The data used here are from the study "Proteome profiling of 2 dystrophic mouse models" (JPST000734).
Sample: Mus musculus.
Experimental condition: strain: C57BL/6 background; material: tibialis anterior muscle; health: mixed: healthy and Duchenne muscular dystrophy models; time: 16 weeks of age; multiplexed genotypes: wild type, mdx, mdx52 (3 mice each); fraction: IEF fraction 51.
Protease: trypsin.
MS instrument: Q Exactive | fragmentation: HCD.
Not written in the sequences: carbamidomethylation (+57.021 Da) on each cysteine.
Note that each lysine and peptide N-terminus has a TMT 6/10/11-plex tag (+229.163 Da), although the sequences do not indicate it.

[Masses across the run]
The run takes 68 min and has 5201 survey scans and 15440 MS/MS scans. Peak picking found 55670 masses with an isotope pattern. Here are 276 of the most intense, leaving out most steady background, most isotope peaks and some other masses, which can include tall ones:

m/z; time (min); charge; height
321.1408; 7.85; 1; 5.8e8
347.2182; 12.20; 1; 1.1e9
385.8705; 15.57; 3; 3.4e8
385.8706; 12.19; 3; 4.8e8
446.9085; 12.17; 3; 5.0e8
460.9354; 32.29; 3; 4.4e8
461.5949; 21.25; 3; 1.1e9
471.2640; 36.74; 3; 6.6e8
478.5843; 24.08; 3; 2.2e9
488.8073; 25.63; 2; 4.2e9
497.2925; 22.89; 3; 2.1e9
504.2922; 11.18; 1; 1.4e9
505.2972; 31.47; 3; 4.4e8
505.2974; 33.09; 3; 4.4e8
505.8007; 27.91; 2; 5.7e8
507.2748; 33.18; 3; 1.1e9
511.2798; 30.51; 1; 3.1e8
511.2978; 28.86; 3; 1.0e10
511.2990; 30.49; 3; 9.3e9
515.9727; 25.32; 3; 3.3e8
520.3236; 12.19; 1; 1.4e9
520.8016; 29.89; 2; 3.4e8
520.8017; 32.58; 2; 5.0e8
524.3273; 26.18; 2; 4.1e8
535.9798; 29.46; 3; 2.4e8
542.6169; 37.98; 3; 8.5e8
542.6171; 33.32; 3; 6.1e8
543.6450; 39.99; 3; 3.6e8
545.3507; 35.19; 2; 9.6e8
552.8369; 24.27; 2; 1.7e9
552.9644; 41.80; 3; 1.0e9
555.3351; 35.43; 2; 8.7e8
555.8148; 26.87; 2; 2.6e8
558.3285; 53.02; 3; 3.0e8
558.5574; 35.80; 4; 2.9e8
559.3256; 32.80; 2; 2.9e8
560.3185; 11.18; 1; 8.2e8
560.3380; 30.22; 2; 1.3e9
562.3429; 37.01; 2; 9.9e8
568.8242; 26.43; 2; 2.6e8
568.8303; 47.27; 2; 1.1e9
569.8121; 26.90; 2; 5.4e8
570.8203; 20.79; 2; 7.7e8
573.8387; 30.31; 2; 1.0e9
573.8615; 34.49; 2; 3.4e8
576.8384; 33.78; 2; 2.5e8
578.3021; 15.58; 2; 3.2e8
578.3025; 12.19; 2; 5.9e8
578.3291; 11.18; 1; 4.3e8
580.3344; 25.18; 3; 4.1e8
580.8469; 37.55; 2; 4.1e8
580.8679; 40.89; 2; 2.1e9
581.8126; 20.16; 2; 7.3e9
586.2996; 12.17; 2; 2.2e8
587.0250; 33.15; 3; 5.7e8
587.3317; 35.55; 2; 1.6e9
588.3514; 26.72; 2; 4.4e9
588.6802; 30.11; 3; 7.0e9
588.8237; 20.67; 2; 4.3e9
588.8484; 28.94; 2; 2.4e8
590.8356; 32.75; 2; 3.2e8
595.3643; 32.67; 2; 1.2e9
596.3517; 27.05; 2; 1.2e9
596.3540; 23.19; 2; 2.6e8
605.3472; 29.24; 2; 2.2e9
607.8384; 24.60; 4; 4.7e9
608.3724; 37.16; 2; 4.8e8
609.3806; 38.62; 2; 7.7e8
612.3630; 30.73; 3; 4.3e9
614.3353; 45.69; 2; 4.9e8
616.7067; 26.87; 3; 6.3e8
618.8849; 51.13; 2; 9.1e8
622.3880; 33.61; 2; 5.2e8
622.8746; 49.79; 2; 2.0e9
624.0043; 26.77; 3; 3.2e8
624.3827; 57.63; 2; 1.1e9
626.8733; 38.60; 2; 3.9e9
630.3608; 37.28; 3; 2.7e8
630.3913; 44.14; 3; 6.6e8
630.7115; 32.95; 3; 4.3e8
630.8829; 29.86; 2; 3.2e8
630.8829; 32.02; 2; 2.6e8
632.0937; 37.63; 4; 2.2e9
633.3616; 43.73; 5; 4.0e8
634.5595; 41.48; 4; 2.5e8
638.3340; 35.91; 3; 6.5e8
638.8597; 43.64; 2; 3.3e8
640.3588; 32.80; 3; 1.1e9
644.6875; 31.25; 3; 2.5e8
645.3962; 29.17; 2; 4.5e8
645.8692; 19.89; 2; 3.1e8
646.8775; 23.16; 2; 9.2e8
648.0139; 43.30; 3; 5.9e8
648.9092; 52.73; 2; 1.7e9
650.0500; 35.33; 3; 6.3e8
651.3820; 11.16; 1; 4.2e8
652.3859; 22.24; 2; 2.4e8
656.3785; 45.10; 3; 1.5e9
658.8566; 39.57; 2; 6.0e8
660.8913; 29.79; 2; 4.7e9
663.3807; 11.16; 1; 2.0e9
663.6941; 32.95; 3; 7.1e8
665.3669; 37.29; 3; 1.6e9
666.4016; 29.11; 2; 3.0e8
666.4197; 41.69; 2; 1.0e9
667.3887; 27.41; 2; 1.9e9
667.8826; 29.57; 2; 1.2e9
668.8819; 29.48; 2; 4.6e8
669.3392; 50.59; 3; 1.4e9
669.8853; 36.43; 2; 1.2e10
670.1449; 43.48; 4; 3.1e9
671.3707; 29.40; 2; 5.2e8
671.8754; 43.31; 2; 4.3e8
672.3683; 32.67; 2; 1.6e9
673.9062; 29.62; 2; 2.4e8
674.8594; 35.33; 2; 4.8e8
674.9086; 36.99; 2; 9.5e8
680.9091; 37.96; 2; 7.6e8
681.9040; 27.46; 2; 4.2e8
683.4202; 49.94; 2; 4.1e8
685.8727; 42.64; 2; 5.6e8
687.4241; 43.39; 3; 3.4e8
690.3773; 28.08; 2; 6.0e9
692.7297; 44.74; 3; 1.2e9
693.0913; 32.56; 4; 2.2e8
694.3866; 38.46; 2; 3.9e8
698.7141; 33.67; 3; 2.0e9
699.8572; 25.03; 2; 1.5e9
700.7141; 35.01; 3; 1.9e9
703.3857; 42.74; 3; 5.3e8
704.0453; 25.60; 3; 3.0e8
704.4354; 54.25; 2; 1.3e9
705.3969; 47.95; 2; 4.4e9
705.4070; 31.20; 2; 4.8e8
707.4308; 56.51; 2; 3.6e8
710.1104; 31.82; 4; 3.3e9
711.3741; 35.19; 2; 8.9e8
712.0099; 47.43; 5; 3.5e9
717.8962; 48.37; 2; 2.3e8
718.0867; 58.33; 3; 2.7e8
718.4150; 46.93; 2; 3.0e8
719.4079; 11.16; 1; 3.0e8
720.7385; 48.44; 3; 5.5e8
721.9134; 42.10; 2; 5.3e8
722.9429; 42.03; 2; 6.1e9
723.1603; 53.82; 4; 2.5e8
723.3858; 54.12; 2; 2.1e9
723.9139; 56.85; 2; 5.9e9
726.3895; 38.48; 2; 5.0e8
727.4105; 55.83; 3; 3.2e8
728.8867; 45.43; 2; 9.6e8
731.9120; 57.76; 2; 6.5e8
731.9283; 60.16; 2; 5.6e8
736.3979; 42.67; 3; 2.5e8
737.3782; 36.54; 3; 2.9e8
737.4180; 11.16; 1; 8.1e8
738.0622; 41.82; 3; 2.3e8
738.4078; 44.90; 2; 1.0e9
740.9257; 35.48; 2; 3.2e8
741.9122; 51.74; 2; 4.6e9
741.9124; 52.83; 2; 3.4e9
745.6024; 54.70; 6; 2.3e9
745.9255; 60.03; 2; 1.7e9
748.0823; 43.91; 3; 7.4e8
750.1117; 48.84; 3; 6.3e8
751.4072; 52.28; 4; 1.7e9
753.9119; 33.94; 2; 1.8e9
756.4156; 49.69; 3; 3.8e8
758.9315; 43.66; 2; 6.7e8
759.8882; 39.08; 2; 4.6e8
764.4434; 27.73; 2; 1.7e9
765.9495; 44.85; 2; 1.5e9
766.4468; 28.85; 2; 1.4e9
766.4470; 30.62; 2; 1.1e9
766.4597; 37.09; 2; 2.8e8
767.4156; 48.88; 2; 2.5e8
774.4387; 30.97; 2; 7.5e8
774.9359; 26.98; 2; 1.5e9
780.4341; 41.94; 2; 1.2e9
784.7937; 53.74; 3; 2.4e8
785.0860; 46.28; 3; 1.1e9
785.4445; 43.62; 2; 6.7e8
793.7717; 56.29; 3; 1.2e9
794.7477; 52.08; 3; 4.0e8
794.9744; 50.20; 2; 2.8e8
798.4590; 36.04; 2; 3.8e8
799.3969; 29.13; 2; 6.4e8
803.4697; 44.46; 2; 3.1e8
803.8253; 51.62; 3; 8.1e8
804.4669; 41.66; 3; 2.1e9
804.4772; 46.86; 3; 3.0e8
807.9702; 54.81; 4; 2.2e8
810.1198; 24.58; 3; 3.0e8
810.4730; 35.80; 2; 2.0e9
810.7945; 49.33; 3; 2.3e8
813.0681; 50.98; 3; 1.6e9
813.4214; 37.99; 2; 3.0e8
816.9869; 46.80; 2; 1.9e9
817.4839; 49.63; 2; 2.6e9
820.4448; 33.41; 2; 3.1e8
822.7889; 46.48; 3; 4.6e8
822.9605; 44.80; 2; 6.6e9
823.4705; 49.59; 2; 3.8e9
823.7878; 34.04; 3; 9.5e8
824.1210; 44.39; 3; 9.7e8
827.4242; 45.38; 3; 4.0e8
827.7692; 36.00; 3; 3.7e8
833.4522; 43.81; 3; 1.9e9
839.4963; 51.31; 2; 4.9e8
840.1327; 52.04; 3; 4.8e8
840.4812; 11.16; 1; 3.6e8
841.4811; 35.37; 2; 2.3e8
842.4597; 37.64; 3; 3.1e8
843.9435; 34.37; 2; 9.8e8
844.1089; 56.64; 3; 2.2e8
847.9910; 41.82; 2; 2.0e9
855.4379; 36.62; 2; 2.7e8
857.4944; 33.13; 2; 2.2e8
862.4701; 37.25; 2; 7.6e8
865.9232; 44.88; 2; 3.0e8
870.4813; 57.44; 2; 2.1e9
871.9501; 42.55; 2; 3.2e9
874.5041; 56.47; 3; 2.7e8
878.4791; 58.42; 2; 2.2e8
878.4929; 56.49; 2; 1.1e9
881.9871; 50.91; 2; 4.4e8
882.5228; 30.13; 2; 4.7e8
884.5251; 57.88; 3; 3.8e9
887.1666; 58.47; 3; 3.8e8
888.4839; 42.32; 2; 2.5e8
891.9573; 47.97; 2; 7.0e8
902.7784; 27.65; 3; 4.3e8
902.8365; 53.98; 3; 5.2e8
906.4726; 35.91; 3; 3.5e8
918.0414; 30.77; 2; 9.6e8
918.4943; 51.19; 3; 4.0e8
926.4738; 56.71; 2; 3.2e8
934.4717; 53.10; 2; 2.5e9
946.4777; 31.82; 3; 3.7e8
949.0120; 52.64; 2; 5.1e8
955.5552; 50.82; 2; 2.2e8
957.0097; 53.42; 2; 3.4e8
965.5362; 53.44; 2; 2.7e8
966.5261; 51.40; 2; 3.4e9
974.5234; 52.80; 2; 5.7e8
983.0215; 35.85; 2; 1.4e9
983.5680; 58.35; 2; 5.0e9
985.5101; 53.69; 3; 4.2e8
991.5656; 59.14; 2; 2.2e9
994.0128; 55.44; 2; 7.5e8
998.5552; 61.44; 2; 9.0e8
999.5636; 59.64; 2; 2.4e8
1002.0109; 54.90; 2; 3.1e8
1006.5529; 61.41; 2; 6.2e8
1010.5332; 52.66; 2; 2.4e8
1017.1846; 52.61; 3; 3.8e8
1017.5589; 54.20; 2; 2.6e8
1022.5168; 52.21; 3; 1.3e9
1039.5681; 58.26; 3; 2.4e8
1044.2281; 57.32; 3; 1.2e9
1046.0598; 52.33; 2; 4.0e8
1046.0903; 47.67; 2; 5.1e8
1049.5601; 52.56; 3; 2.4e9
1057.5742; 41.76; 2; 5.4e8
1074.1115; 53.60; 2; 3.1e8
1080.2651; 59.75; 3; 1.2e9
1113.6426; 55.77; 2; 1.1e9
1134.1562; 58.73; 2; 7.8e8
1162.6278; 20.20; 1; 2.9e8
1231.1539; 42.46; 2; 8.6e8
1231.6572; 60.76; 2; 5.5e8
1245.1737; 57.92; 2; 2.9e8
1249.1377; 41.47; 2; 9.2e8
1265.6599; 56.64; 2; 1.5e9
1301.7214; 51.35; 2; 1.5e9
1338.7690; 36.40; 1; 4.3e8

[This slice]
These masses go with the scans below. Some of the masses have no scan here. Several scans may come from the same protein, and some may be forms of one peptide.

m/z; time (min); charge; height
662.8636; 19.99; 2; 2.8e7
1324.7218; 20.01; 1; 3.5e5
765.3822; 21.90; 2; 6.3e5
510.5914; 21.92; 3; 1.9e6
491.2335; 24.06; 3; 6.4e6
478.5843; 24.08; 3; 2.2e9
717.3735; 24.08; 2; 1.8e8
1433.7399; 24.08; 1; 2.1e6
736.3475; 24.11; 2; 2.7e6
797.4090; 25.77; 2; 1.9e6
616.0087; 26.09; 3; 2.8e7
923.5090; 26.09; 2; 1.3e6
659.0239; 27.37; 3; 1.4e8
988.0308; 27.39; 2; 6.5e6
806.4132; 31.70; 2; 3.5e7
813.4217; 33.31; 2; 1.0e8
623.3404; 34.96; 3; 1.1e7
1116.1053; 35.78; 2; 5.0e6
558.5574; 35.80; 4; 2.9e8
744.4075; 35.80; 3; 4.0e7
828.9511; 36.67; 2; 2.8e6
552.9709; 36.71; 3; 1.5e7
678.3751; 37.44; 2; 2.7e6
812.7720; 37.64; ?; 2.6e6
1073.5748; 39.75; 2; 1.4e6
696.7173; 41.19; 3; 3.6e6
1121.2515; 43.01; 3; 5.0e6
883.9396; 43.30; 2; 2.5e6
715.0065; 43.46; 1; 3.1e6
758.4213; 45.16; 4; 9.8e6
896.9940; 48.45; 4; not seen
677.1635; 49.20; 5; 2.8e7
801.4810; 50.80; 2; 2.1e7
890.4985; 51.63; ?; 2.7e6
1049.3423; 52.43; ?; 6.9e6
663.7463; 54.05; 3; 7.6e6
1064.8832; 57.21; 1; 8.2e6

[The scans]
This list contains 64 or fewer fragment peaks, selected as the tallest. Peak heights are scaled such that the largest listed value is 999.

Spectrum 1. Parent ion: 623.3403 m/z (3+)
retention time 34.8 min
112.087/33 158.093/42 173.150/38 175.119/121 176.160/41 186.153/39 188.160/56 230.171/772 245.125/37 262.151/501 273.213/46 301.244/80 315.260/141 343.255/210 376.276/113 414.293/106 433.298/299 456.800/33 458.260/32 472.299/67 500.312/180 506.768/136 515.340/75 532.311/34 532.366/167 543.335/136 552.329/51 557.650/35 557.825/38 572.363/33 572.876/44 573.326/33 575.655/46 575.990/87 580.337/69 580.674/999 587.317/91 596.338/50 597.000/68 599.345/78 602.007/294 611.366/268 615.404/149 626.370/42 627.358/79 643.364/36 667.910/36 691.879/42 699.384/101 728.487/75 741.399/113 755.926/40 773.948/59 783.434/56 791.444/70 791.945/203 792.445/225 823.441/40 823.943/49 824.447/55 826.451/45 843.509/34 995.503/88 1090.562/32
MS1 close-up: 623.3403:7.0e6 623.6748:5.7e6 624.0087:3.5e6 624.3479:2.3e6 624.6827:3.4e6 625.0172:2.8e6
Possible sequences:
  LAEM(ox)DRDLM(ox)VGK, 0.99
Protein: Protein LZIC (Lzic, Q8K3C3)
Peak labels: 112.087 is immonium R-NH3, 230.171 is intact tag, 315.260 is a1, 343.255 is b1, 376.276 is y1, 414.293 is b2, 433.298 is y2, 500.312 is y7-CH4SO++, 515.340 is a3, 532.311 is y7++, 532.366 is y3, 543.335 is b3, 602.007 is parent-CH4SO+++, 615.404 is y4-CH4SO, 626.370 is b4-CH4SO, 728.487 is y5-CH4SO, 741.399 is b5-CH4SO, 843.509 is y6-CH4SO

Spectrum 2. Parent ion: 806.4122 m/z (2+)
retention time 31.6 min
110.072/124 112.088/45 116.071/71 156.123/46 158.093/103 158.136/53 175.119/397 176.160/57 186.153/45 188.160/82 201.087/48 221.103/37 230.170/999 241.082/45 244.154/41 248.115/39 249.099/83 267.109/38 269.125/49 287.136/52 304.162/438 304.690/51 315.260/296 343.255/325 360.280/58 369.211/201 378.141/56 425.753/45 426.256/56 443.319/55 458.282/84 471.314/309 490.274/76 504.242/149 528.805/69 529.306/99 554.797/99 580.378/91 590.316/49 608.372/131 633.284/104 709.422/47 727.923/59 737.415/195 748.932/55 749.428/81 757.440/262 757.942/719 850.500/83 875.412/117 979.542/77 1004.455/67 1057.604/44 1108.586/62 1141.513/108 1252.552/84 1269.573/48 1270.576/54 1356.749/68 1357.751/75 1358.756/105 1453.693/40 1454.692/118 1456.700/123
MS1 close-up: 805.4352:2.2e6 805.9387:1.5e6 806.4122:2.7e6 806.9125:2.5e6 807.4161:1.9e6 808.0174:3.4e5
Possible sequences:
  IQHELEEAEER, 0.50
  LQHELEEAEER, 0.50
Protein: Myosin-4 (Myh4, Q5SX39) (or a close relative)
Peak labels for the first candidate: 110.072 is immonium H, 112.088 is immonium R-NH3, 158.093 is y1-NH3, 175.119 is y1, 201.087 is internal EA, 230.170 is intact tag, 249.099 is internal HE-H2O, 267.109 is internal HE, 287.136 is y2-NH3, 304.162 is y2, 315.260 is a1, 343.255 is b1, 425.753 is b5++, 443.319 is a2, 471.314 is b2, 490.274 is b6++, 504.242 is y4, 554.797 is b7++, 580.378 is a3, 590.316 is b8++, 608.372 is b3, 633.284 is y5, 709.422 is a4, 737.415 is b4, 850.500 is b5, 875.412 is y7, 979.542 is b6, 1004.455 is y8, 1108.586 is b7, 1141.513 is y9, 1252.552 is y10-NH3, 1269.573 is y10, 1270.576 is y10 isotope

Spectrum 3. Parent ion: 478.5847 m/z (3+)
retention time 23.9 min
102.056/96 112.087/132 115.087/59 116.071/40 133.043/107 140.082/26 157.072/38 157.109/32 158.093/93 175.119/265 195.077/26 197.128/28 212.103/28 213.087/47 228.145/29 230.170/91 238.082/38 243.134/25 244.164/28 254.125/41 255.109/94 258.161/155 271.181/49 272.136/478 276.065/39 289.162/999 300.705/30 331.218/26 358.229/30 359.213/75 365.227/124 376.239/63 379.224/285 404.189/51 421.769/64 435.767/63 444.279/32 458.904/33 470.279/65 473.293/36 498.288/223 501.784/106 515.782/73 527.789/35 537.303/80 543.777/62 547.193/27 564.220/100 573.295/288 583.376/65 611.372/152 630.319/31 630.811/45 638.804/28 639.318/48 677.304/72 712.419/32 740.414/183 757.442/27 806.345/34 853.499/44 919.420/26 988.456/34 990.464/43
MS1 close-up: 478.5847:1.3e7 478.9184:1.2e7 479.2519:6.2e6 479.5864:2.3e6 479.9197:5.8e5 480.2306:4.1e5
Possible sequences:
  ERLELCDNR, 0.99
Protein: Cytochrome b-c1 complex subunit 6, mitochondrial (Uqcrh, P99028)
Peak labels: 102.056 is immonium E, 112.087 is immonium R-NH3, 133.043 is immonium C(cam), 157.109 is y1-H2O, 158.093 is y1-NH3, 175.119 is y1, 230.170 is intact tag, 243.134 is internal LE, 258.161 is b2++, 272.136 is y2-NH3, 276.065 is internal CD, 289.162 is y2, 331.218 is a1, 359.213 is b1, 379.224 is b4++, 404.189 is y3, 435.767 is b5++, 498.288 is b2-NH3, 515.782 is b6++, 547.193 is y4-NH3, 564.220 is y4, 573.295 is b7++, 611.372 is b3-NH3, 630.319 is b8++, 677.304 is y5, 740.414 is b4-NH3, 757.442 is b4, 806.345 is y6, 853.499 is b5-NH3

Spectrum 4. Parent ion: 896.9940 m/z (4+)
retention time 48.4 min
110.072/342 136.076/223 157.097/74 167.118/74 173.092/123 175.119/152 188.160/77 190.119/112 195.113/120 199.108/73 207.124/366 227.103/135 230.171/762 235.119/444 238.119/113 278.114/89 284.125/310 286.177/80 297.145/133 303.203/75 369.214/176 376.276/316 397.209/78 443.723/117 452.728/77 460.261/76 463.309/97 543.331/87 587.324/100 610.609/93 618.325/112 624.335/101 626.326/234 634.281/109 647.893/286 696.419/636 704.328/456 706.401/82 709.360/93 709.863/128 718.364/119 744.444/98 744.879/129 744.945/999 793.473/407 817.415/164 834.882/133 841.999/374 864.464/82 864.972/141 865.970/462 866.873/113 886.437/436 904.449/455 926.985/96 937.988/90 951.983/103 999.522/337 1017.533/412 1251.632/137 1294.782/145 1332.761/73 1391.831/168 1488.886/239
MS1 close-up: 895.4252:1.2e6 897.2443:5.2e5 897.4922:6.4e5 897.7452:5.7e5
Possible sequences:
  TEEDLSLPHPSAPEGLPPPPPKETFSK, 0.99
Protein: Xin actin-binding repeat-containing protein 1 (Xirp1, O70373)
Peak labels: 110.072 is immonium H, 167.118 is internal PP-CO, 195.113 is internal PP, 199.108 is internal PE-CO, 207.124 is internal PH-CO, 227.103 is internal PE, 230.171 is intact tag, 235.119 is internal PH, 284.125 is internal PEG, 376.276 is y1, 397.209 is internal PEGL, 460.261 is b2, 463.309 is y2, 626.326 is b9++, 647.893 is y7++, 696.419 is y8++, 704.328 is b4, 709.360 is b11-H2O++, 709.863 is b11-H2O++ isotope, 718.364 is b11++, 744.879 is b12-H2O++, 744.945 is y9++, 793.473 is y10++, 817.415 is b5, 841.999 is y11++, 886.437 is b6-H2O, 904.449 is b6, 951.983 is b16++, 999.522 is b7-H2O, 1017.533 is b7, 1251.632 is b9, 1294.782 is y7, 1391.831 is y8, 1488.886 is y9

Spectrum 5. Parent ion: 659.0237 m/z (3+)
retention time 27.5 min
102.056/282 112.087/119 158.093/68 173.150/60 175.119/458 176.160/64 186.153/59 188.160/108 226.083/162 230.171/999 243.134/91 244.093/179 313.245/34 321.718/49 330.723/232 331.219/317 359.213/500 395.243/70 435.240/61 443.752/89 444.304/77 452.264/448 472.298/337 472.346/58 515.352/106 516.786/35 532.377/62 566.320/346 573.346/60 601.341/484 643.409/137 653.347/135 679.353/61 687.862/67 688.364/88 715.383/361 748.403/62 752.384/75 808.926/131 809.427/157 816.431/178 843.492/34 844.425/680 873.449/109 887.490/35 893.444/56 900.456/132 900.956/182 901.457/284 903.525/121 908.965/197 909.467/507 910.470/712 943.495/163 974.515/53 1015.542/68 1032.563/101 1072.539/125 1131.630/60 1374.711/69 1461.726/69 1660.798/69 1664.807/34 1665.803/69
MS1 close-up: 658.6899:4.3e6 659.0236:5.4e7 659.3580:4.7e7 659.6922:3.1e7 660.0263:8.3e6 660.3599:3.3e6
Possible sequences:
  ELENEVENEQKR, 0.99
Protein: Myosin-4 (Myh4, Q5SX39)
Peak labels: 102.056 is immonium E, 112.087 is immonium R-NH3, 158.093 is y1-NH3, 175.119 is y1, 226.083 is internal EN-H2O, 230.171 is intact tag, 243.134 is internal LE, 244.093 is internal EN, 330.723 is y3++, 331.219 is a1, 359.213 is b1, 395.243 is y4++, 443.752 is y5-NH3++, 444.304 is a2, 452.264 is y5++, 472.298 is b2, 515.352 is y2-NH3, 516.786 is y6++, 532.377 is y2, 566.320 is y7++, 573.346 is a3, 601.341 is b3, 643.409 is y3-NH3, 653.347 is parent-NH3+++, 679.353 is y9-NH3++, 687.862 is y9++, 688.364 is y9++ isotope, 715.383 is b4, 752.384 is y10++, 808.926 is y11++, 809.427 is y11++ isotope, 816.431 is a5, 844.425 is b5, 903.525 is y5, 943.495 is b6, 1015.542 is y6-NH3, 1032.563 is y6, 1072.539 is b7, 1131.630 is y7, 1374.711 is y9

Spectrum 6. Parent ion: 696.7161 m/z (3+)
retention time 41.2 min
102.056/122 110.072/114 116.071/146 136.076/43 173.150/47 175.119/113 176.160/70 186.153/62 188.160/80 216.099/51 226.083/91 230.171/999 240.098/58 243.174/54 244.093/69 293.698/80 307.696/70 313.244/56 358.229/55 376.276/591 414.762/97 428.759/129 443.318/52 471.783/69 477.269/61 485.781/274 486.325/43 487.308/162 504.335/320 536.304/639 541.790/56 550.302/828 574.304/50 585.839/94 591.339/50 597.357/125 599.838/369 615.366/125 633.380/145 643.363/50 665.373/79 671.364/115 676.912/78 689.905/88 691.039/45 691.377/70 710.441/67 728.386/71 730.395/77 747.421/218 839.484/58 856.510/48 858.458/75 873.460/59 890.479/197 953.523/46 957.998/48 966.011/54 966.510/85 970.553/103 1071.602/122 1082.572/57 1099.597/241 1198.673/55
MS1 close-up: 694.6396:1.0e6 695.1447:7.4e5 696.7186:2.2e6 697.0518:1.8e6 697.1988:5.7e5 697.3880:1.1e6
Possible sequences:
  VRELENEVE(me)NEQK, 0.90
Protein: Myosin-4 (Myh4, Q5SX39)
Peak labels: 102.056 is immonium E, 216.099 is internal EN-CO, 226.083 is internal EN-H2O, 230.171 is intact tag, 243.174 is b2++, 244.093 is internal EN, 307.696 is b3++, 376.276 is y1, 428.759 is b5++, 477.269 is b6-NH3++, 485.781 is b6++, 486.325 is y2-H2O, 487.308 is y2-NH3, 504.335 is y2, 541.790 is b7-NH3++, 550.302 is b7++, 597.357 is b3-NH3, 599.838 is b8++, 615.366 is y3-H2O, 633.380 is y3, 671.364 is b9++, 691.039 is parent-NH3+++, 691.377 is parent-NH3+++ isotope, 710.441 is b4-NH3, 728.386 is b10++, 730.395 is y4-NH3, 747.421 is y4, 839.484 is b5-NH3, 856.510 is b5, 873.460 is y5-NH3, 890.479 is y5, 953.523 is b6-NH3, 970.553 is b6, 1071.602 is a7, 1082.572 is b7-NH3, 1099.597 is b7, 1198.673 is b8

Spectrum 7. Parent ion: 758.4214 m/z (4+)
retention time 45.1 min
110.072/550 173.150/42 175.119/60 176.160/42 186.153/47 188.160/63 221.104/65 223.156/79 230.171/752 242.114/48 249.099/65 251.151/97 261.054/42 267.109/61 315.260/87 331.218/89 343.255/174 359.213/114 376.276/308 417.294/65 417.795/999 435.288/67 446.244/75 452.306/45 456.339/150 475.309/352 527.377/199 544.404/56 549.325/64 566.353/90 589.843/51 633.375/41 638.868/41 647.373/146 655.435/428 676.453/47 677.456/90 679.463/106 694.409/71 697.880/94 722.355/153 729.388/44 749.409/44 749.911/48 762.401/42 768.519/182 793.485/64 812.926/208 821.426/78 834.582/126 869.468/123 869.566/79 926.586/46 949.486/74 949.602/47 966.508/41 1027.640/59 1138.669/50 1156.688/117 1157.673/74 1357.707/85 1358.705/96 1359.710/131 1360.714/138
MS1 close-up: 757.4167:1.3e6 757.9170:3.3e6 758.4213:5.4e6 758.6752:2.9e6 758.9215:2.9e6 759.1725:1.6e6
Possible sequences:
  ILAQITGTEHLTESENDN(deam)TKK, 0.99
Protein: PDZ and LIM domain protein 5 (Pdlim5, Q8CI51)
Peak labels: 110.072 is immonium H, 223.156 is internal HL-CO, 230.171 is intact tag, 249.099 is internal EH-H2O, 251.151 is internal HL, 267.109 is internal EH, 315.260 is a1, 343.255 is b1, 376.276 is y1, 417.795 is y3++, 456.339 is b2, 475.309 is y4++, 527.377 is b3, 589.843 is y6++, 647.373 is b10++, 655.435 is b4, 697.880 is y8++, 762.401 is y9++, 768.519 is b5, 812.926 is y10++, 834.582 is y3, 869.468 is y11++, 869.566 is b6, 926.586 is b7, 949.602 is y4, 1027.640 is b8, 1138.669 is b9-H2O, 1156.688 is b9

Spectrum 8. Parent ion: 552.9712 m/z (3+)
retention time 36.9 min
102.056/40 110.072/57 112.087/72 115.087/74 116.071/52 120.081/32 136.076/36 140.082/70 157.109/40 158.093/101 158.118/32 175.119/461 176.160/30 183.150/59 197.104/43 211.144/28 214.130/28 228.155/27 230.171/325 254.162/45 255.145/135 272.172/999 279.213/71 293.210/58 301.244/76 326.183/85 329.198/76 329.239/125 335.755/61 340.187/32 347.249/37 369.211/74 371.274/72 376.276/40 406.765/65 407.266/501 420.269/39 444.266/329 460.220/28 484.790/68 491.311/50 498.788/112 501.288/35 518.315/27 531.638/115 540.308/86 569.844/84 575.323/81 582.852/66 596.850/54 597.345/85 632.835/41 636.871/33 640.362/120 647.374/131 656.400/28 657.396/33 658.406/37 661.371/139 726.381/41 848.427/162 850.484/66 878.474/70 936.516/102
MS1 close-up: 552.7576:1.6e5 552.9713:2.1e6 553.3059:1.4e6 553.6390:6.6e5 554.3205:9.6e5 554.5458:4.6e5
Possible sequences:
  VN(deam)GRPLEM(ox)IEPR, 0.99
Protein: Small ribosomal subunit protein uS9 (Rps16, P14131)
Peak labels: 102.056 is immonium E, 112.087 is immonium R-NH3, 157.109 is y1-H2O, 158.093 is y1-NH3, 175.119 is y1, 183.150 is internal PL-CO, 211.144 is internal PL, 214.130 is internal GR, 230.171 is intact tag, 254.162 is y2-H2O, 255.145 is y2-NH3, 272.172 is y2, 301.244 is a1, 329.198 is b4++, 329.239 is b1, 340.187 is internal PLE, 369.211 is b5-NH3++, 444.266 is b2, 498.788 is b7++, 501.288 is b3, 531.638 is parent-CH4SO+++, 640.362 is b4-NH3, 726.381 is y6-CH4SO, 936.516 is y8-CH4SO

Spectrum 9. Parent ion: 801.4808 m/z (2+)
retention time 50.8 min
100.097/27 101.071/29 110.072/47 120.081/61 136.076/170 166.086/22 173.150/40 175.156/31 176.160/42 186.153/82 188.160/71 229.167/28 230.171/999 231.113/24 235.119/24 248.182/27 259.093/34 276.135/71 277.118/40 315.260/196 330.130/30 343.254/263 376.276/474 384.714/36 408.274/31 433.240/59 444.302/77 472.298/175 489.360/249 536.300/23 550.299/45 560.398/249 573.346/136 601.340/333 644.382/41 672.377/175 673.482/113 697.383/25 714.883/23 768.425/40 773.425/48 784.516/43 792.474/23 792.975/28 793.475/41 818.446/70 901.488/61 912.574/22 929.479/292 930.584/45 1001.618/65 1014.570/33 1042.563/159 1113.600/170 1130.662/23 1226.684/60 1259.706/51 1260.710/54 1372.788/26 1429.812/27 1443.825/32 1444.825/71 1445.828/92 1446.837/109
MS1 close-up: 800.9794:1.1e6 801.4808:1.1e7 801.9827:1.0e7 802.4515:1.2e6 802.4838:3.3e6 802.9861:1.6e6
Possible sequences: unassigned

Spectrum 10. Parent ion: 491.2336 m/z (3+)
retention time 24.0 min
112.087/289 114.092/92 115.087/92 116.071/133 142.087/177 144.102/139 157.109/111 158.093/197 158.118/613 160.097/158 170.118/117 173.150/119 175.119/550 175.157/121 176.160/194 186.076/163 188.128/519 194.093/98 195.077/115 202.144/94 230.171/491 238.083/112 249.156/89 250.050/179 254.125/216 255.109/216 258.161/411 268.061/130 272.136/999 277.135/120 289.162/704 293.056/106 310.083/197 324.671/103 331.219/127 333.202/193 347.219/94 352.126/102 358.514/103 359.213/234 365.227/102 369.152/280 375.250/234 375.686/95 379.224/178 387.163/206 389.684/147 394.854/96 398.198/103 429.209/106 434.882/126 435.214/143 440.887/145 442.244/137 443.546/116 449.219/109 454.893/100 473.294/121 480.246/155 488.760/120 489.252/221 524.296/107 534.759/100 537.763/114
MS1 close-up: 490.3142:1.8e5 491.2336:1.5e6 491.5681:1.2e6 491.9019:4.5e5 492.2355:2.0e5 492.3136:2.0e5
Relative to scan 3, this peptide measures about 37.95 Da heavier. Recurring here: that scan's b1, b2++, y1 and y2. Moved by the same mass, divided by the ion's charge: scan 3's b4++ to 398.198, b6++ to 534.759.
Possible sequences:
  ERLELCDNR, carrying a calcium ion in place of two protons (+37.947 Da) at an undetermined site, 0.90
Protein: Cytochrome b-c1 complex subunit 6, mitochondrial (Uqcrh, P99028)
Peak labels: 112.087 is immonium R-NH3, 157.109 is y1-H2O, 158.093 is y1-NH3, 175.119 is y1, 230.171 is intact tag, 249.156 is b2-H2O++, 258.161 is b2++, 272.136 is y2-NH3, 289.162 is y2, 331.219 is a1, 359.213 is b1, 387.163 is y3-NH3, 389.684 is b4-NH3++, 398.198 is b4++, 534.759 is b6++

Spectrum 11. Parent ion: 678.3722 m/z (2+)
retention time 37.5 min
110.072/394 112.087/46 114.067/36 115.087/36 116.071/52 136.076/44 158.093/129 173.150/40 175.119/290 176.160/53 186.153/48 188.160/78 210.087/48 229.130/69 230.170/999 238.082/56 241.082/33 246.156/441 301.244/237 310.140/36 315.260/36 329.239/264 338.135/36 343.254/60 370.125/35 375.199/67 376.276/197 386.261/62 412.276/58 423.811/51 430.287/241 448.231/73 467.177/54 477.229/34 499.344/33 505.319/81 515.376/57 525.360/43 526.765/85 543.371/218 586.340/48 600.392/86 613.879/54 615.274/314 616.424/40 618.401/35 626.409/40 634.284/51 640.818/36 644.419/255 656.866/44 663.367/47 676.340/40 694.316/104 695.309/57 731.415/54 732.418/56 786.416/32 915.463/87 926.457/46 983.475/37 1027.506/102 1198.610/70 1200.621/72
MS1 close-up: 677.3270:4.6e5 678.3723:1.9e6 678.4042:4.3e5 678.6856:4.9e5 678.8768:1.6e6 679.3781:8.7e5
Possible sequences:
  VTLTPE(-h2o)EEAR, 0.45
  VTLTPEE(-h2o)EAR, 0.45
Protein: L-lactate dehydrogenase A chain (Ldha, P06151)
Peak labels for the first candidate: 112.087 is immonium R-NH3, 158.093 is y1-NH3, 175.119 is y1, 229.130 is y2-NH3, 230.170 is intact tag, 241.082 is internal E(-h2o)E, 246.156 is y2, 301.244 is a1, 310.140 is internal TPE(-h2o), 329.239 is b1, 338.135 is internal PE(-h2o)E, 370.125 is internal E(-h2o)EE, 375.199 is y3, 412.276 is b2-H2O, 430.287 is b2, 467.177 is internal PE(-h2o)EE, 515.376 is a3, 525.360 is b3-H2O, 543.371 is b3, 615.274 is y5, 616.424 is a4, 626.409 is b4-H2O, 644.419 is b4, 694.316 is y6-H2O, 926.457 is y8, 1027.506 is y9

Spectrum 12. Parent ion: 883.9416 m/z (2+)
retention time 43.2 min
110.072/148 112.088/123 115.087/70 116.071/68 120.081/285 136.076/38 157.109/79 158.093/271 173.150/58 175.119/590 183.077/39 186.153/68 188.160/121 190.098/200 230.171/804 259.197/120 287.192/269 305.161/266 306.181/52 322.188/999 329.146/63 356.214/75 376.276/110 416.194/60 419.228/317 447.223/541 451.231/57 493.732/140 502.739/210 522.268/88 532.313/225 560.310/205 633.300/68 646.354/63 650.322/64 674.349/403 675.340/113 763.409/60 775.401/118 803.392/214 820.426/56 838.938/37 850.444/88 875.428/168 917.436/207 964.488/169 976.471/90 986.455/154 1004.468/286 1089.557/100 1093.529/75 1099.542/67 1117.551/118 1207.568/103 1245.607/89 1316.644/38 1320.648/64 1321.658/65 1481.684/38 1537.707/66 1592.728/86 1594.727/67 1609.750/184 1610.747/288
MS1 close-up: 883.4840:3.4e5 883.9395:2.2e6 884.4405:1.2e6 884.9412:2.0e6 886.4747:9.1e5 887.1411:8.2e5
Possible sequences:
  GCLNENSLQAEFR, 0.99
Protein: Myomegalin (Pde4dip, Q80YT7)
Peak labels: 112.088 is immonium R-NH3, 120.081 is immonium F, 157.109 is y1-H2O, 158.093 is y1-NH3, 175.119 is y1, 230.171 is intact tag, 259.197 is a1, 287.192 is b1, 305.161 is y2-NH3, 322.188 is y2, 329.146 is internal QAE, 419.228 is a2, 447.223 is b2, 451.231 is y3, 522.268 is y4, 532.313 is a3, 560.310 is b3, 633.300 is y5-NH3, 646.354 is a4, 650.322 is y5, 674.349 is b4, 763.409 is y6, 775.401 is a5, 803.392 is b5, 850.444 is y7, 875.428 is parent-NH3++, 917.436 is b6, 964.488 is y8, 976.471 is a7, 986.455 is b7-H2O, 1004.468 is b7, 1089.557 is a8, 1093.529 is y9, 1099.542 is b8-H2O, 1117.551 is b8, 1207.568 is y10, 1245.607 is b9, 1316.644 is b10, 1320.648 is y11, 1321.658 is y11 isotope

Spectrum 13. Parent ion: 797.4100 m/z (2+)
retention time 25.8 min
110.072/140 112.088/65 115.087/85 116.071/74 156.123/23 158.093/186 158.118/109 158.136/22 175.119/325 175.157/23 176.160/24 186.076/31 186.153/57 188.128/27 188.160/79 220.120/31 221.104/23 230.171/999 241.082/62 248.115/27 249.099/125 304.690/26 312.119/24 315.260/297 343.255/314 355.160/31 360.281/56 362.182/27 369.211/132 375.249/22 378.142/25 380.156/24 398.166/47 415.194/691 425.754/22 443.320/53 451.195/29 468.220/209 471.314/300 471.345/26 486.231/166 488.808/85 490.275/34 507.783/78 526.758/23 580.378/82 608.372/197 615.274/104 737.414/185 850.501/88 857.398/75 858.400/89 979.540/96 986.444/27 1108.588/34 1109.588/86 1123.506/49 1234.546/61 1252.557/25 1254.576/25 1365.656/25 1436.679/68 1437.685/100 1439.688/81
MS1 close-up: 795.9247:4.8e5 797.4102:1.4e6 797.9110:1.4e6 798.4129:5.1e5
Possible sequences:
  IQHELEEAE(-h2o)ER, 0.30
  LQHELEEAE(-h2o)ER, 0.30
  IQHELEEAEE(-h2o)R, 0.30
Protein: Myosin-4 (Myh4, Q5SX39) (or a close relative)
Peak labels for the first candidate: 110.072 is immonium H, 112.088 is immonium R-NH3, 158.093 is y1-NH3, 175.119 is y1, 230.171 is intact tag, 241.082 is internal E(-h2o)E, 312.119 is internal EAE(-h2o), 315.260 is a1, 343.255 is b1, 398.166 is y3-NH3, 415.194 is y3, 425.754 is b5++, 443.320 is a2, 468.220 is y4-H2O, 471.314 is b2, 486.231 is y4, 490.275 is b6++, 580.378 is a3, 608.372 is b3, 615.274 is y5, 737.414 is b4, 850.501 is b5, 857.398 is y7, 979.540 is b6, 986.444 is y8, 1108.588 is b7, 1123.506 is y9, 1234.546 is y10-NH3

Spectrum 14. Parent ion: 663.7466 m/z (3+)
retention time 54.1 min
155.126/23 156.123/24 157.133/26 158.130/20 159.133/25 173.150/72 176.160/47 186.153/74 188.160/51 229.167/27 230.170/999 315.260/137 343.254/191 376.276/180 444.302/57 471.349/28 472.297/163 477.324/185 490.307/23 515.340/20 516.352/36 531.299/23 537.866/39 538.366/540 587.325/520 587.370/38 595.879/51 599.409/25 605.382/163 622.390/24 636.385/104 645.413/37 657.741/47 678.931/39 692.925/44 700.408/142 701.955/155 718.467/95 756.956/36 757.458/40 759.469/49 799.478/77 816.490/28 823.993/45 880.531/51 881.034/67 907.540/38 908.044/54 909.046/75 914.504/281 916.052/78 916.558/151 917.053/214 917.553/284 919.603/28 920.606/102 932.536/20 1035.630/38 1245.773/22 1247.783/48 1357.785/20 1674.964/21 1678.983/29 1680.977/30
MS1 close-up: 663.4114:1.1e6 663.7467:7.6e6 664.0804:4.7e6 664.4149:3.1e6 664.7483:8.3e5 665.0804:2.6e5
Possible sequences:
  LQ(deam)DLVDKLQTK, 0.99
Protein: Myosin-4 (Myh4, Q5SX39)
Peak labels: 230.170 is intact tag, 315.260 is a1, 343.254 is b1, 376.276 is y1, 444.302 is a2, 471.349 is internal KL, 472.297 is b2, 477.324 is y2, 538.366 is y5++, 587.325 is b3, 587.370 is y3-H2O, 595.879 is y6++, 599.409 is internal KLQ, 605.382 is y3, 636.385 is b7++, 645.413 is y7++, 657.741 is parent-H2O+++, 692.925 is b8++, 700.408 is b4, 701.955 is y8++, 718.467 is y4, 756.956 is b9++, 757.458 is b9++ isotope, 759.469 is y9++, 799.478 is b5, 823.993 is y10++, 914.504 is b6

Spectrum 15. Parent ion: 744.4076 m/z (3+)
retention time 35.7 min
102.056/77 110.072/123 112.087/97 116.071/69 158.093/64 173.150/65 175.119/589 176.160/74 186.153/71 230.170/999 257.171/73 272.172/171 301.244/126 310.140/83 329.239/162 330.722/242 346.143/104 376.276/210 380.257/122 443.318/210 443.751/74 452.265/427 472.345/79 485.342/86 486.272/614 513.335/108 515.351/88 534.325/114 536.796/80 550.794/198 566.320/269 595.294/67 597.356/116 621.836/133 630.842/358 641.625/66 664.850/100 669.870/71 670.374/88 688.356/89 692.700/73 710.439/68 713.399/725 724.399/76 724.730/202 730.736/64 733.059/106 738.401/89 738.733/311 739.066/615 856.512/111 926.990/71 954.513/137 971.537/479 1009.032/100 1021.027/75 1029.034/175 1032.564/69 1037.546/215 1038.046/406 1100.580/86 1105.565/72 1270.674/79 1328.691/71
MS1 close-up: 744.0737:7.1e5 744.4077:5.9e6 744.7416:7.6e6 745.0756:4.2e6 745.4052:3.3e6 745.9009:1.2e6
Compared with scan 5, the neutral mass is about 256.15 Da heavier. The peaks in common include scan 5's y1, y3++, y5++, y6 and y7++. Shifted by that mass: scan 5's b4 to 971.537 (b6 here), b5 to 1100.580 (b7 here), b7 to 1328.691 (b9 here).
Possible sequences:
  VRELEN(deam)EVENEQKR, 0.99
Protein: Myosin-4 (Myh4, Q5SX39)
Peak labels: 102.056 is immonium E, 112.087 is immonium R-NH3, 158.093 is y1-NH3, 175.119 is y1, 230.170 is intact tag, 301.244 is a1, 329.239 is b1, 330.722 is y3++, 443.751 is y5-NH3++, 452.265 is y5++, 485.342 is b2, 486.272 is b6++, 515.351 is y2-NH3, 550.794 is b7++, 566.320 is y7++, 597.356 is b3-NH3, 621.836 is y8-H2O++, 630.842 is y8++, 664.850 is b9++, 688.356 is y9++, 710.439 is b4-NH3, 738.401 is parent-H2O+++, 738.733 is parent-NH3+++, 739.066 is parent-NH3+++ isotope, 856.512 is b5, 954.513 is b6-NH3, 971.537 is b6, 1032.564 is y6, 1100.580 is b7, 1328.691 is b9

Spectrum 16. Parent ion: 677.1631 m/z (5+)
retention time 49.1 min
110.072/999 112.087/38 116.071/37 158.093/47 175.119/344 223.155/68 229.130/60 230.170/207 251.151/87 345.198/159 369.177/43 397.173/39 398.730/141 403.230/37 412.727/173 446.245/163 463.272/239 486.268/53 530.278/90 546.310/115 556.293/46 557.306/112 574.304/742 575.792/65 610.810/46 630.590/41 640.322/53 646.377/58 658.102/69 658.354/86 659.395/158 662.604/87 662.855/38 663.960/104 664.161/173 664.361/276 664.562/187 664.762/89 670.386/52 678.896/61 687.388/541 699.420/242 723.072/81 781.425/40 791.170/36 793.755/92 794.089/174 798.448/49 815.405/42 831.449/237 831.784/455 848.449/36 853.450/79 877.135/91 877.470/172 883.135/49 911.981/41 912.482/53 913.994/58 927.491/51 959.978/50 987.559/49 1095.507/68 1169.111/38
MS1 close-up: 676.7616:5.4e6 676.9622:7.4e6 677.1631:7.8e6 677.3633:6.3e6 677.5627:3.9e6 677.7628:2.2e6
Possible sequences: no confident match

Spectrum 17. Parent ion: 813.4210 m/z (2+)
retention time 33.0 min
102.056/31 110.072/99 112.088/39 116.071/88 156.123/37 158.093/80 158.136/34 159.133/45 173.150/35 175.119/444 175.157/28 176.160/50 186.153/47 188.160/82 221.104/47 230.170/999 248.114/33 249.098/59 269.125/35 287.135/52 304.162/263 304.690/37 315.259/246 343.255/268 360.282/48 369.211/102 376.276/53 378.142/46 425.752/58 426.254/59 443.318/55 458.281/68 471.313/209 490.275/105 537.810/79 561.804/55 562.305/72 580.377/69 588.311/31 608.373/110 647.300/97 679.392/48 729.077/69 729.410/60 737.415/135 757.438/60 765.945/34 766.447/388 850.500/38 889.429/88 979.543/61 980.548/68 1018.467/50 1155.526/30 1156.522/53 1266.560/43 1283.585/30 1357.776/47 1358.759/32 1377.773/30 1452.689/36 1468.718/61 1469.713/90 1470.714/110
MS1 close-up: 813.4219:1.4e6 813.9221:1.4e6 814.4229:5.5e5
Possible sequences:
  IQHELEE(me)AEER, 0.40
  LQHELEE(me)AEER, 0.40
  IQHELEEAE(me)ER, 0.05
Protein: Myosin-4 (Myh4, Q5SX39) (or a close relative)
Peak labels for the first candidate: 102.056 is immonium E, 110.072 is immonium H, 112.088 is immonium R-NH3, 158.093 is y1-NH3, 175.119 is y1, 230.170 is intact tag, 287.135 is y2-NH3, 304.162 is y2, 315.259 is a1, 343.255 is b1, 425.752 is b5++, 426.254 is b5++ isotope, 443.318 is a2, 471.313 is b2, 490.275 is b6++, 561.804 is b7++, 562.305 is b7++ isotope, 580.377 is a3, 608.373 is b3, 647.300 is y5, 737.415 is b4, 850.500 is b5, 889.429 is y7, 979.543 is b6, 980.548 is b6 isotope, 1018.467 is y8, 1155.526 is y9, 1266.560 is y10-NH3, 1283.585 is y10

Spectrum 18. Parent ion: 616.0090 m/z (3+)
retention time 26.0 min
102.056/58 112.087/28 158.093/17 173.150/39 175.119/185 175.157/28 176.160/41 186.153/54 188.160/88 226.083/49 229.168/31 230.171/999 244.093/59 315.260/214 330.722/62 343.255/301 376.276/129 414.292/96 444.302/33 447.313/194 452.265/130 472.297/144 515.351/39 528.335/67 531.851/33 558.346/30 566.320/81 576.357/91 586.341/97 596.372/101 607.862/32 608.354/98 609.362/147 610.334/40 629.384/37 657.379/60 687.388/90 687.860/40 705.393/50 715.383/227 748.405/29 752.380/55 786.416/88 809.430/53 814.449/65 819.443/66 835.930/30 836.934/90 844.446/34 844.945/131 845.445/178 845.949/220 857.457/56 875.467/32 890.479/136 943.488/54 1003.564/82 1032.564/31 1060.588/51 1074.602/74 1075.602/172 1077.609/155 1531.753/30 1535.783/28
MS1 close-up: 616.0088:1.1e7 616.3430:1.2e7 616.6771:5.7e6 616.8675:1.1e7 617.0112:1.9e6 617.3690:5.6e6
Compared with scan 5, this peptide measures about 129.04 Da lighter. Shared peaks include scan 5's y1, y3++, y5++, y6, y7++, y9++ and y10++. Shifted by that mass: that scan's b2 to 343.255 (b1 here), b3 to 472.297 (b2 here), b4 to 586.341 (b3 here), b5 to 715.383 (b4 here), b6 to 814.449 (b5 here).
Possible sequences:
  LENEVENEQKR, 0.99
Protein: Myosin-4 (Myh4, Q5SX39)
Peak labels: 102.056 is immonium E, 112.087 is immonium R-NH3, 158.093 is y1-NH3, 175.119 is y1, 230.171 is intact tag, 315.260 is a1, 330.722 is y3++, 343.255 is b1, 444.302 is a2, 452.265 is y5++, 472.297 is b2, 515.351 is y2-NH3, 558.346 is a3, 566.320 is y7++, 586.341 is b3, 610.334 is parent-NH3+++, 687.388 is a4, 687.860 is y9++, 715.383 is b4, 752.380 is y10++, 814.449 is b5, 943.488 is b6, 1032.564 is y6

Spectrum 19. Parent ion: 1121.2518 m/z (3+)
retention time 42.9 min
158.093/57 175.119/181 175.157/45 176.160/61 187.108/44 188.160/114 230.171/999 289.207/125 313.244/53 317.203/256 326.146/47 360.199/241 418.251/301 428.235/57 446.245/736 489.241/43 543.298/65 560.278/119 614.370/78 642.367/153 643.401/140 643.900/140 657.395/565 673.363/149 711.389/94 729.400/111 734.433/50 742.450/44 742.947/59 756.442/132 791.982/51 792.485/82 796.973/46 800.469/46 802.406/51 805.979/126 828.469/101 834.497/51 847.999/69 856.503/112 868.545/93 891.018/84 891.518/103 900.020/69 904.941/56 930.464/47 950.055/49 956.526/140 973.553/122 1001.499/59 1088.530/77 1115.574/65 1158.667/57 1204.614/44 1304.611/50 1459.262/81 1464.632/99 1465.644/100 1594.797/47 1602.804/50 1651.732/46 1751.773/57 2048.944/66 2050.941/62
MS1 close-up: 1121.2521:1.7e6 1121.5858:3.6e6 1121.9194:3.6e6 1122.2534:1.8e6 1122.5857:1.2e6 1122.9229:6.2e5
Possible sequences:
  SEPVSVQKPTVTSVCSESAQELAEGQR, 0.99
Protein: a variant or close relative of PDZ and LIM domain protein 5 (Pdlim5, Q8CI51)
Peak labels: 158.093 is y1-NH3, 175.119 is y1, 187.108 is internal VS, 230.171 is intact tag, 289.207 is a1, 317.203 is b1, 360.199 is y3, 418.251 is a2, 428.235 is b2-H2O, 446.245 is b2, 489.241 is y4, 543.298 is b3, 560.278 is y5, 614.370 is a4, 642.367 is b4, 657.395 is b8++, 673.363 is y6, 711.389 is b5-H2O, 729.400 is b5, 756.442 is b10++, 796.973 is b11-H2O++, 800.469 is a6, 802.406 is y7, 805.979 is b11++, 828.469 is b6, 856.503 is b12++, 868.545 is internal PVSVQK, 891.018 is b13-H2O++, 891.518 is b13-H2O++ isotope, 900.020 is b13++, 930.464 is y8, 956.526 is b7, 1001.499 is y9, 1088.530 is y10, 1115.574 is parent-NH3+++, 1304.611 is y12, 1464.632 is y13, 1465.644 is y13 isotope, 1751.773 is y16, 2048.944 is y19

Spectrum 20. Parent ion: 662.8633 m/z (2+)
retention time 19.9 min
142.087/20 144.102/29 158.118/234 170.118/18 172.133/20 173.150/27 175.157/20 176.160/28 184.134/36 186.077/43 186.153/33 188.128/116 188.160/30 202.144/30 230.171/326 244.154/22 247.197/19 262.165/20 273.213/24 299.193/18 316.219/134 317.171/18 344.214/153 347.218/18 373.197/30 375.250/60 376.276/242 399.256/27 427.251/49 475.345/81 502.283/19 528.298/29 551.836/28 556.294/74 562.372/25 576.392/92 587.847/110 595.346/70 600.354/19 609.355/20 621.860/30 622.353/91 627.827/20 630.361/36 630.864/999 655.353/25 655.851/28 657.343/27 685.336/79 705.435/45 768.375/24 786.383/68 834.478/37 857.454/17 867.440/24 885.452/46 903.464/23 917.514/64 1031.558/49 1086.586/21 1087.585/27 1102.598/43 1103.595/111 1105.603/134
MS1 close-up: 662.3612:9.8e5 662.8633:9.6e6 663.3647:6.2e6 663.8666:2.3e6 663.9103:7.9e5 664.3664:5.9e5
Possible sequences:
  NM(ox)EQ(deam)TVK, 0.99
Protein: Myosin-4 (Myh4, Q5SX39) (or a close relative)
Peak labels: 230.171 is intact tag, 316.219 is a1, 344.214 is b1, 376.276 is y1, 427.251 is b2-CH4SO, 475.345 is y2, 556.294 is b3-CH4SO, 576.392 is y3, 630.864 is parent-CH4SO++, 685.336 is b4-CH4SO, 705.435 is y4, 786.383 is b5-CH4SO, 834.478 is y5, 885.452 is b6-CH4SO, 917.514 is y6-CH4SO

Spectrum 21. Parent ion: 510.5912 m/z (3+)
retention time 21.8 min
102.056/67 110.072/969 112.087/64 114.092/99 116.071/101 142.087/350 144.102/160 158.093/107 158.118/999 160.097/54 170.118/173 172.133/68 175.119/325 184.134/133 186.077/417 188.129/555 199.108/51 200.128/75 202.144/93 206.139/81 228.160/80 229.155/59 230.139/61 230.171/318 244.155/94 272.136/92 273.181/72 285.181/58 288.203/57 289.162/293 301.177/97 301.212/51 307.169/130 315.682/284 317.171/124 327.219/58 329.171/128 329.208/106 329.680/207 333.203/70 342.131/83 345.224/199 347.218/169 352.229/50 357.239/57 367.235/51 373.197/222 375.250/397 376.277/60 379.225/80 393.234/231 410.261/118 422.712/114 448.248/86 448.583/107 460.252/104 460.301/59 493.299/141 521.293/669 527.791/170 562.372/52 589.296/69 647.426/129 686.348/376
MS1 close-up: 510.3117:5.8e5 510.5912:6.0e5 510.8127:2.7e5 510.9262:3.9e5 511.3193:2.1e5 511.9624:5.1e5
Possible sequences:
  YQHADPEDAVR, 0.99
Protein: N-acyl-phosphatidylethanolamine-hydrolyzing phospholipase D (Napepld, Q8BH82)
Peak labels: 102.056 is immonium E, 110.072 is immonium H, 112.087 is immonium R-NH3, 158.093 is y1-NH3, 175.119 is y1, 230.171 is intact tag, 329.680 is b3++, 342.131 is internal DPE, 345.224 is y3, 393.234 is b1, 422.712 is b5++, 460.252 is y4, 493.299 is a2, 521.293 is b2, 589.296 is y5, 686.348 is y6

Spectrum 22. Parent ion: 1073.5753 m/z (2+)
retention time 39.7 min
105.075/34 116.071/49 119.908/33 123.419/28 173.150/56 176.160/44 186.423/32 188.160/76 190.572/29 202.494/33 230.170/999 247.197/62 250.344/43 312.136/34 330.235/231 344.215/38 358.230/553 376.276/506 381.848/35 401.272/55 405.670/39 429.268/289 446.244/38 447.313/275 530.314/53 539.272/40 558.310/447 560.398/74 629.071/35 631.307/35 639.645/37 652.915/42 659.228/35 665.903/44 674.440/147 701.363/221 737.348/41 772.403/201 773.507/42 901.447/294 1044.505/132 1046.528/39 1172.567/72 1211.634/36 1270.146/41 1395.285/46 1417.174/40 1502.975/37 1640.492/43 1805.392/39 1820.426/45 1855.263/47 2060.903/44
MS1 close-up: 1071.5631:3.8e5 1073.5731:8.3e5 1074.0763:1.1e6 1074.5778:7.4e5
Possible sequences:
  QAEE(me)AEE(me)QSNVNLAK, 0.90
Protein: Myosin-4 (Myh4, Q5SX39) (or a close relative)
Peak labels: 230.170 is intact tag, 330.235 is a1, 358.230 is b1, 376.276 is y1, 401.272 is a2, 429.268 is b2, 447.313 is y2, 530.314 is a3, 558.310 is b3, 560.398 is y3, 674.440 is y4, 701.363 is b4, 772.403 is b5, 773.507 is y5, 901.447 is b6, 1044.505 is b7, 1172.567 is b8

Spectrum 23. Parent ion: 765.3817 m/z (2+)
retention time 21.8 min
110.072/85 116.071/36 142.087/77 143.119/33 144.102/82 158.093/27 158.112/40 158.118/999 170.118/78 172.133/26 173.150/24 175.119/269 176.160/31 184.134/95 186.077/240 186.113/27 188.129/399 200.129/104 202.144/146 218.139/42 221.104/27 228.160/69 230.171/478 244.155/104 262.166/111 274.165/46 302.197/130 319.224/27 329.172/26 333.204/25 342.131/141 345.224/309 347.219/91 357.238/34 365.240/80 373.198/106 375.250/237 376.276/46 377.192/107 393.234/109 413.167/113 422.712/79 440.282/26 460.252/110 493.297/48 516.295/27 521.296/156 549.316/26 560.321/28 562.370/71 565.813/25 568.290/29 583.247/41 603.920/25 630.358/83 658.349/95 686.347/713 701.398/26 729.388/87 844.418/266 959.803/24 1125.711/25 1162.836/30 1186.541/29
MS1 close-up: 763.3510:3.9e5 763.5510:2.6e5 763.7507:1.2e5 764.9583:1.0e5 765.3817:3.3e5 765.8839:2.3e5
The same neutral mass as scan 21, in a different charge state and at about the same time. Shared peaks include scan 21's b1, b2, b5++, y1, y3, y4 and y6.
Possible sequences:
  YQHADPEDAVR, 0.99
Protein: N-acyl-phosphatidylethanolamine-hydrolyzing phospholipase D (Napepld, Q8BH82)
Peak labels: 110.072 is immonium H, 158.093 is y1-NH3, 175.119 is y1, 230.171 is intact tag, 342.131 is internal DPE, 345.224 is y3, 365.240 is a1, 393.234 is b1, 413.167 is internal ADPE, 422.712 is b5++, 460.252 is y4, 493.297 is a2, 521.296 is b2, 630.358 is a3, 658.349 is b3, 686.347 is y6, 701.398 is a4, 729.388 is b4, 844.418 is b5

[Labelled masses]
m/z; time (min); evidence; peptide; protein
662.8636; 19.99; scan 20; NM(ox)EQ(deam)TVK; Myh4 (or a close relative)
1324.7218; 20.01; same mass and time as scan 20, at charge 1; NM(ox)EQ(deam)TVK; Myh4 (or a close relative)
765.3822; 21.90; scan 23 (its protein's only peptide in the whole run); YQHADPEDAVR; Napepld (rests on one peptide)
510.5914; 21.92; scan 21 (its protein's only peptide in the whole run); YQHADPEDAVR; Napepld (rests on one peptide)
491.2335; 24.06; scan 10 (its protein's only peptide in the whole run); ERLELCDNR with a calcium ion in place of two protons (+37.947 Da) (unlocalised); Uqcrh (rests on one peptide)
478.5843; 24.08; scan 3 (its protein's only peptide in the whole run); ERLELCDNR; Uqcrh (rests on one peptide)
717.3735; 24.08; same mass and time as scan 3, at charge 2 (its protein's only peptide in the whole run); ERLELCDNR; Uqcrh (rests on one peptide)
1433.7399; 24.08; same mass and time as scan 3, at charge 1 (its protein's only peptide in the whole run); ERLELCDNR; Uqcrh (rests on one peptide)
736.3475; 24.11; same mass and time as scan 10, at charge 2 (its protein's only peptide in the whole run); ERLELCDNR, carrying a calcium ion in place of two protons (+37.947 Da) at an undetermined site; Uqcrh (rests on one peptide)
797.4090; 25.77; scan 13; IQHELEEAE(-h2o)ER (site uncertain); Myh4 (or a close relative)
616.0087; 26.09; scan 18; LENEVENEQKR; Myh4
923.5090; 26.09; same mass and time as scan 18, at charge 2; LENEVENEQKR; Myh4
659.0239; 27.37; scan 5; ELENEVENEQKR; Myh4
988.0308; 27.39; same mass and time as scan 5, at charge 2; ELENEVENEQKR; Myh4
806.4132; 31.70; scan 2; IQHELEEAEER (I or L uncertain); Myh4 (or a close relative)
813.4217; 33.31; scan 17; IQHELEE(me)AEER (site uncertain); Myh4 (or a close relative)
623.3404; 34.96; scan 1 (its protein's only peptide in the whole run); LAEM(ox)DRDLM(ox)VGK; Lzic (rests on one peptide)
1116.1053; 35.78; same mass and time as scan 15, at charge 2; VRELEN(deam)EVENEQKR; Myh4
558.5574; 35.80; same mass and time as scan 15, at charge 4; VRELEN(deam)EVENEQKR; Myh4
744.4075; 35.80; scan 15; VRELEN(deam)EVENEQKR; Myh4
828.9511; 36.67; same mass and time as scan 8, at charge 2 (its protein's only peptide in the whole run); VN(deam)GRPLEM(ox)IEPR; Rps16 (rests on one peptide)
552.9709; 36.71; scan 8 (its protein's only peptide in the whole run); VN(deam)GRPLEM(ox)IEPR; Rps16 (rests on one peptide)
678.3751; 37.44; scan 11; VTLTPE(-h2o)EEAR (site uncertain); Ldha
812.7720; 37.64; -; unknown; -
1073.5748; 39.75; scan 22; QAEE(me)AEE(me)QSNVNLAK; Myh4 (or a close relative)
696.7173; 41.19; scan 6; VRELENEVE(me)NEQK; Myh4
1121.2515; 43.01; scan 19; SEPVSVQKPTVTSVCSESAQELAEGQR; a variant or close relative of Pdlim5
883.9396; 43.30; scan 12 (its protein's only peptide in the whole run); GCLNENSLQAEFR; Pde4dip (rests on one peptide)
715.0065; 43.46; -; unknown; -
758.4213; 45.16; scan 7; ILAQITGTEHLTESENDN(deam)TKK; Pdlim5
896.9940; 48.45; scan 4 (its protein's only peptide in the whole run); TEEDLSLPHPSAPEGLPPPPPKETFSK; Xirp1 (rests on one peptide)
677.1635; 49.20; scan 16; unknown; -
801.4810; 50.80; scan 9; unknown; -
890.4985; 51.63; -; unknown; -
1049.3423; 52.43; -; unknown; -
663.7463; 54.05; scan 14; LQ(deam)DLVDKLQTK; Myh4
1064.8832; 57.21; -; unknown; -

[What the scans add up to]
- Scans 2, 5, 6, 13, 14, 15, 17, 18, 20 and 22: 8 peptides of Myosin-4 (Myh4, Q5SX39). These scans cover residues 1789-1795, 1823-1836, 1868-1878, 1885-1899 and 1903-1913 of its 1939 residues. 3 of the peptides could also come from a close relative.
- Scans 7 and 19: 2 peptides of PDZ and LIM domain protein 5 (Pdlim5, Q8CI51) or of its close relatives.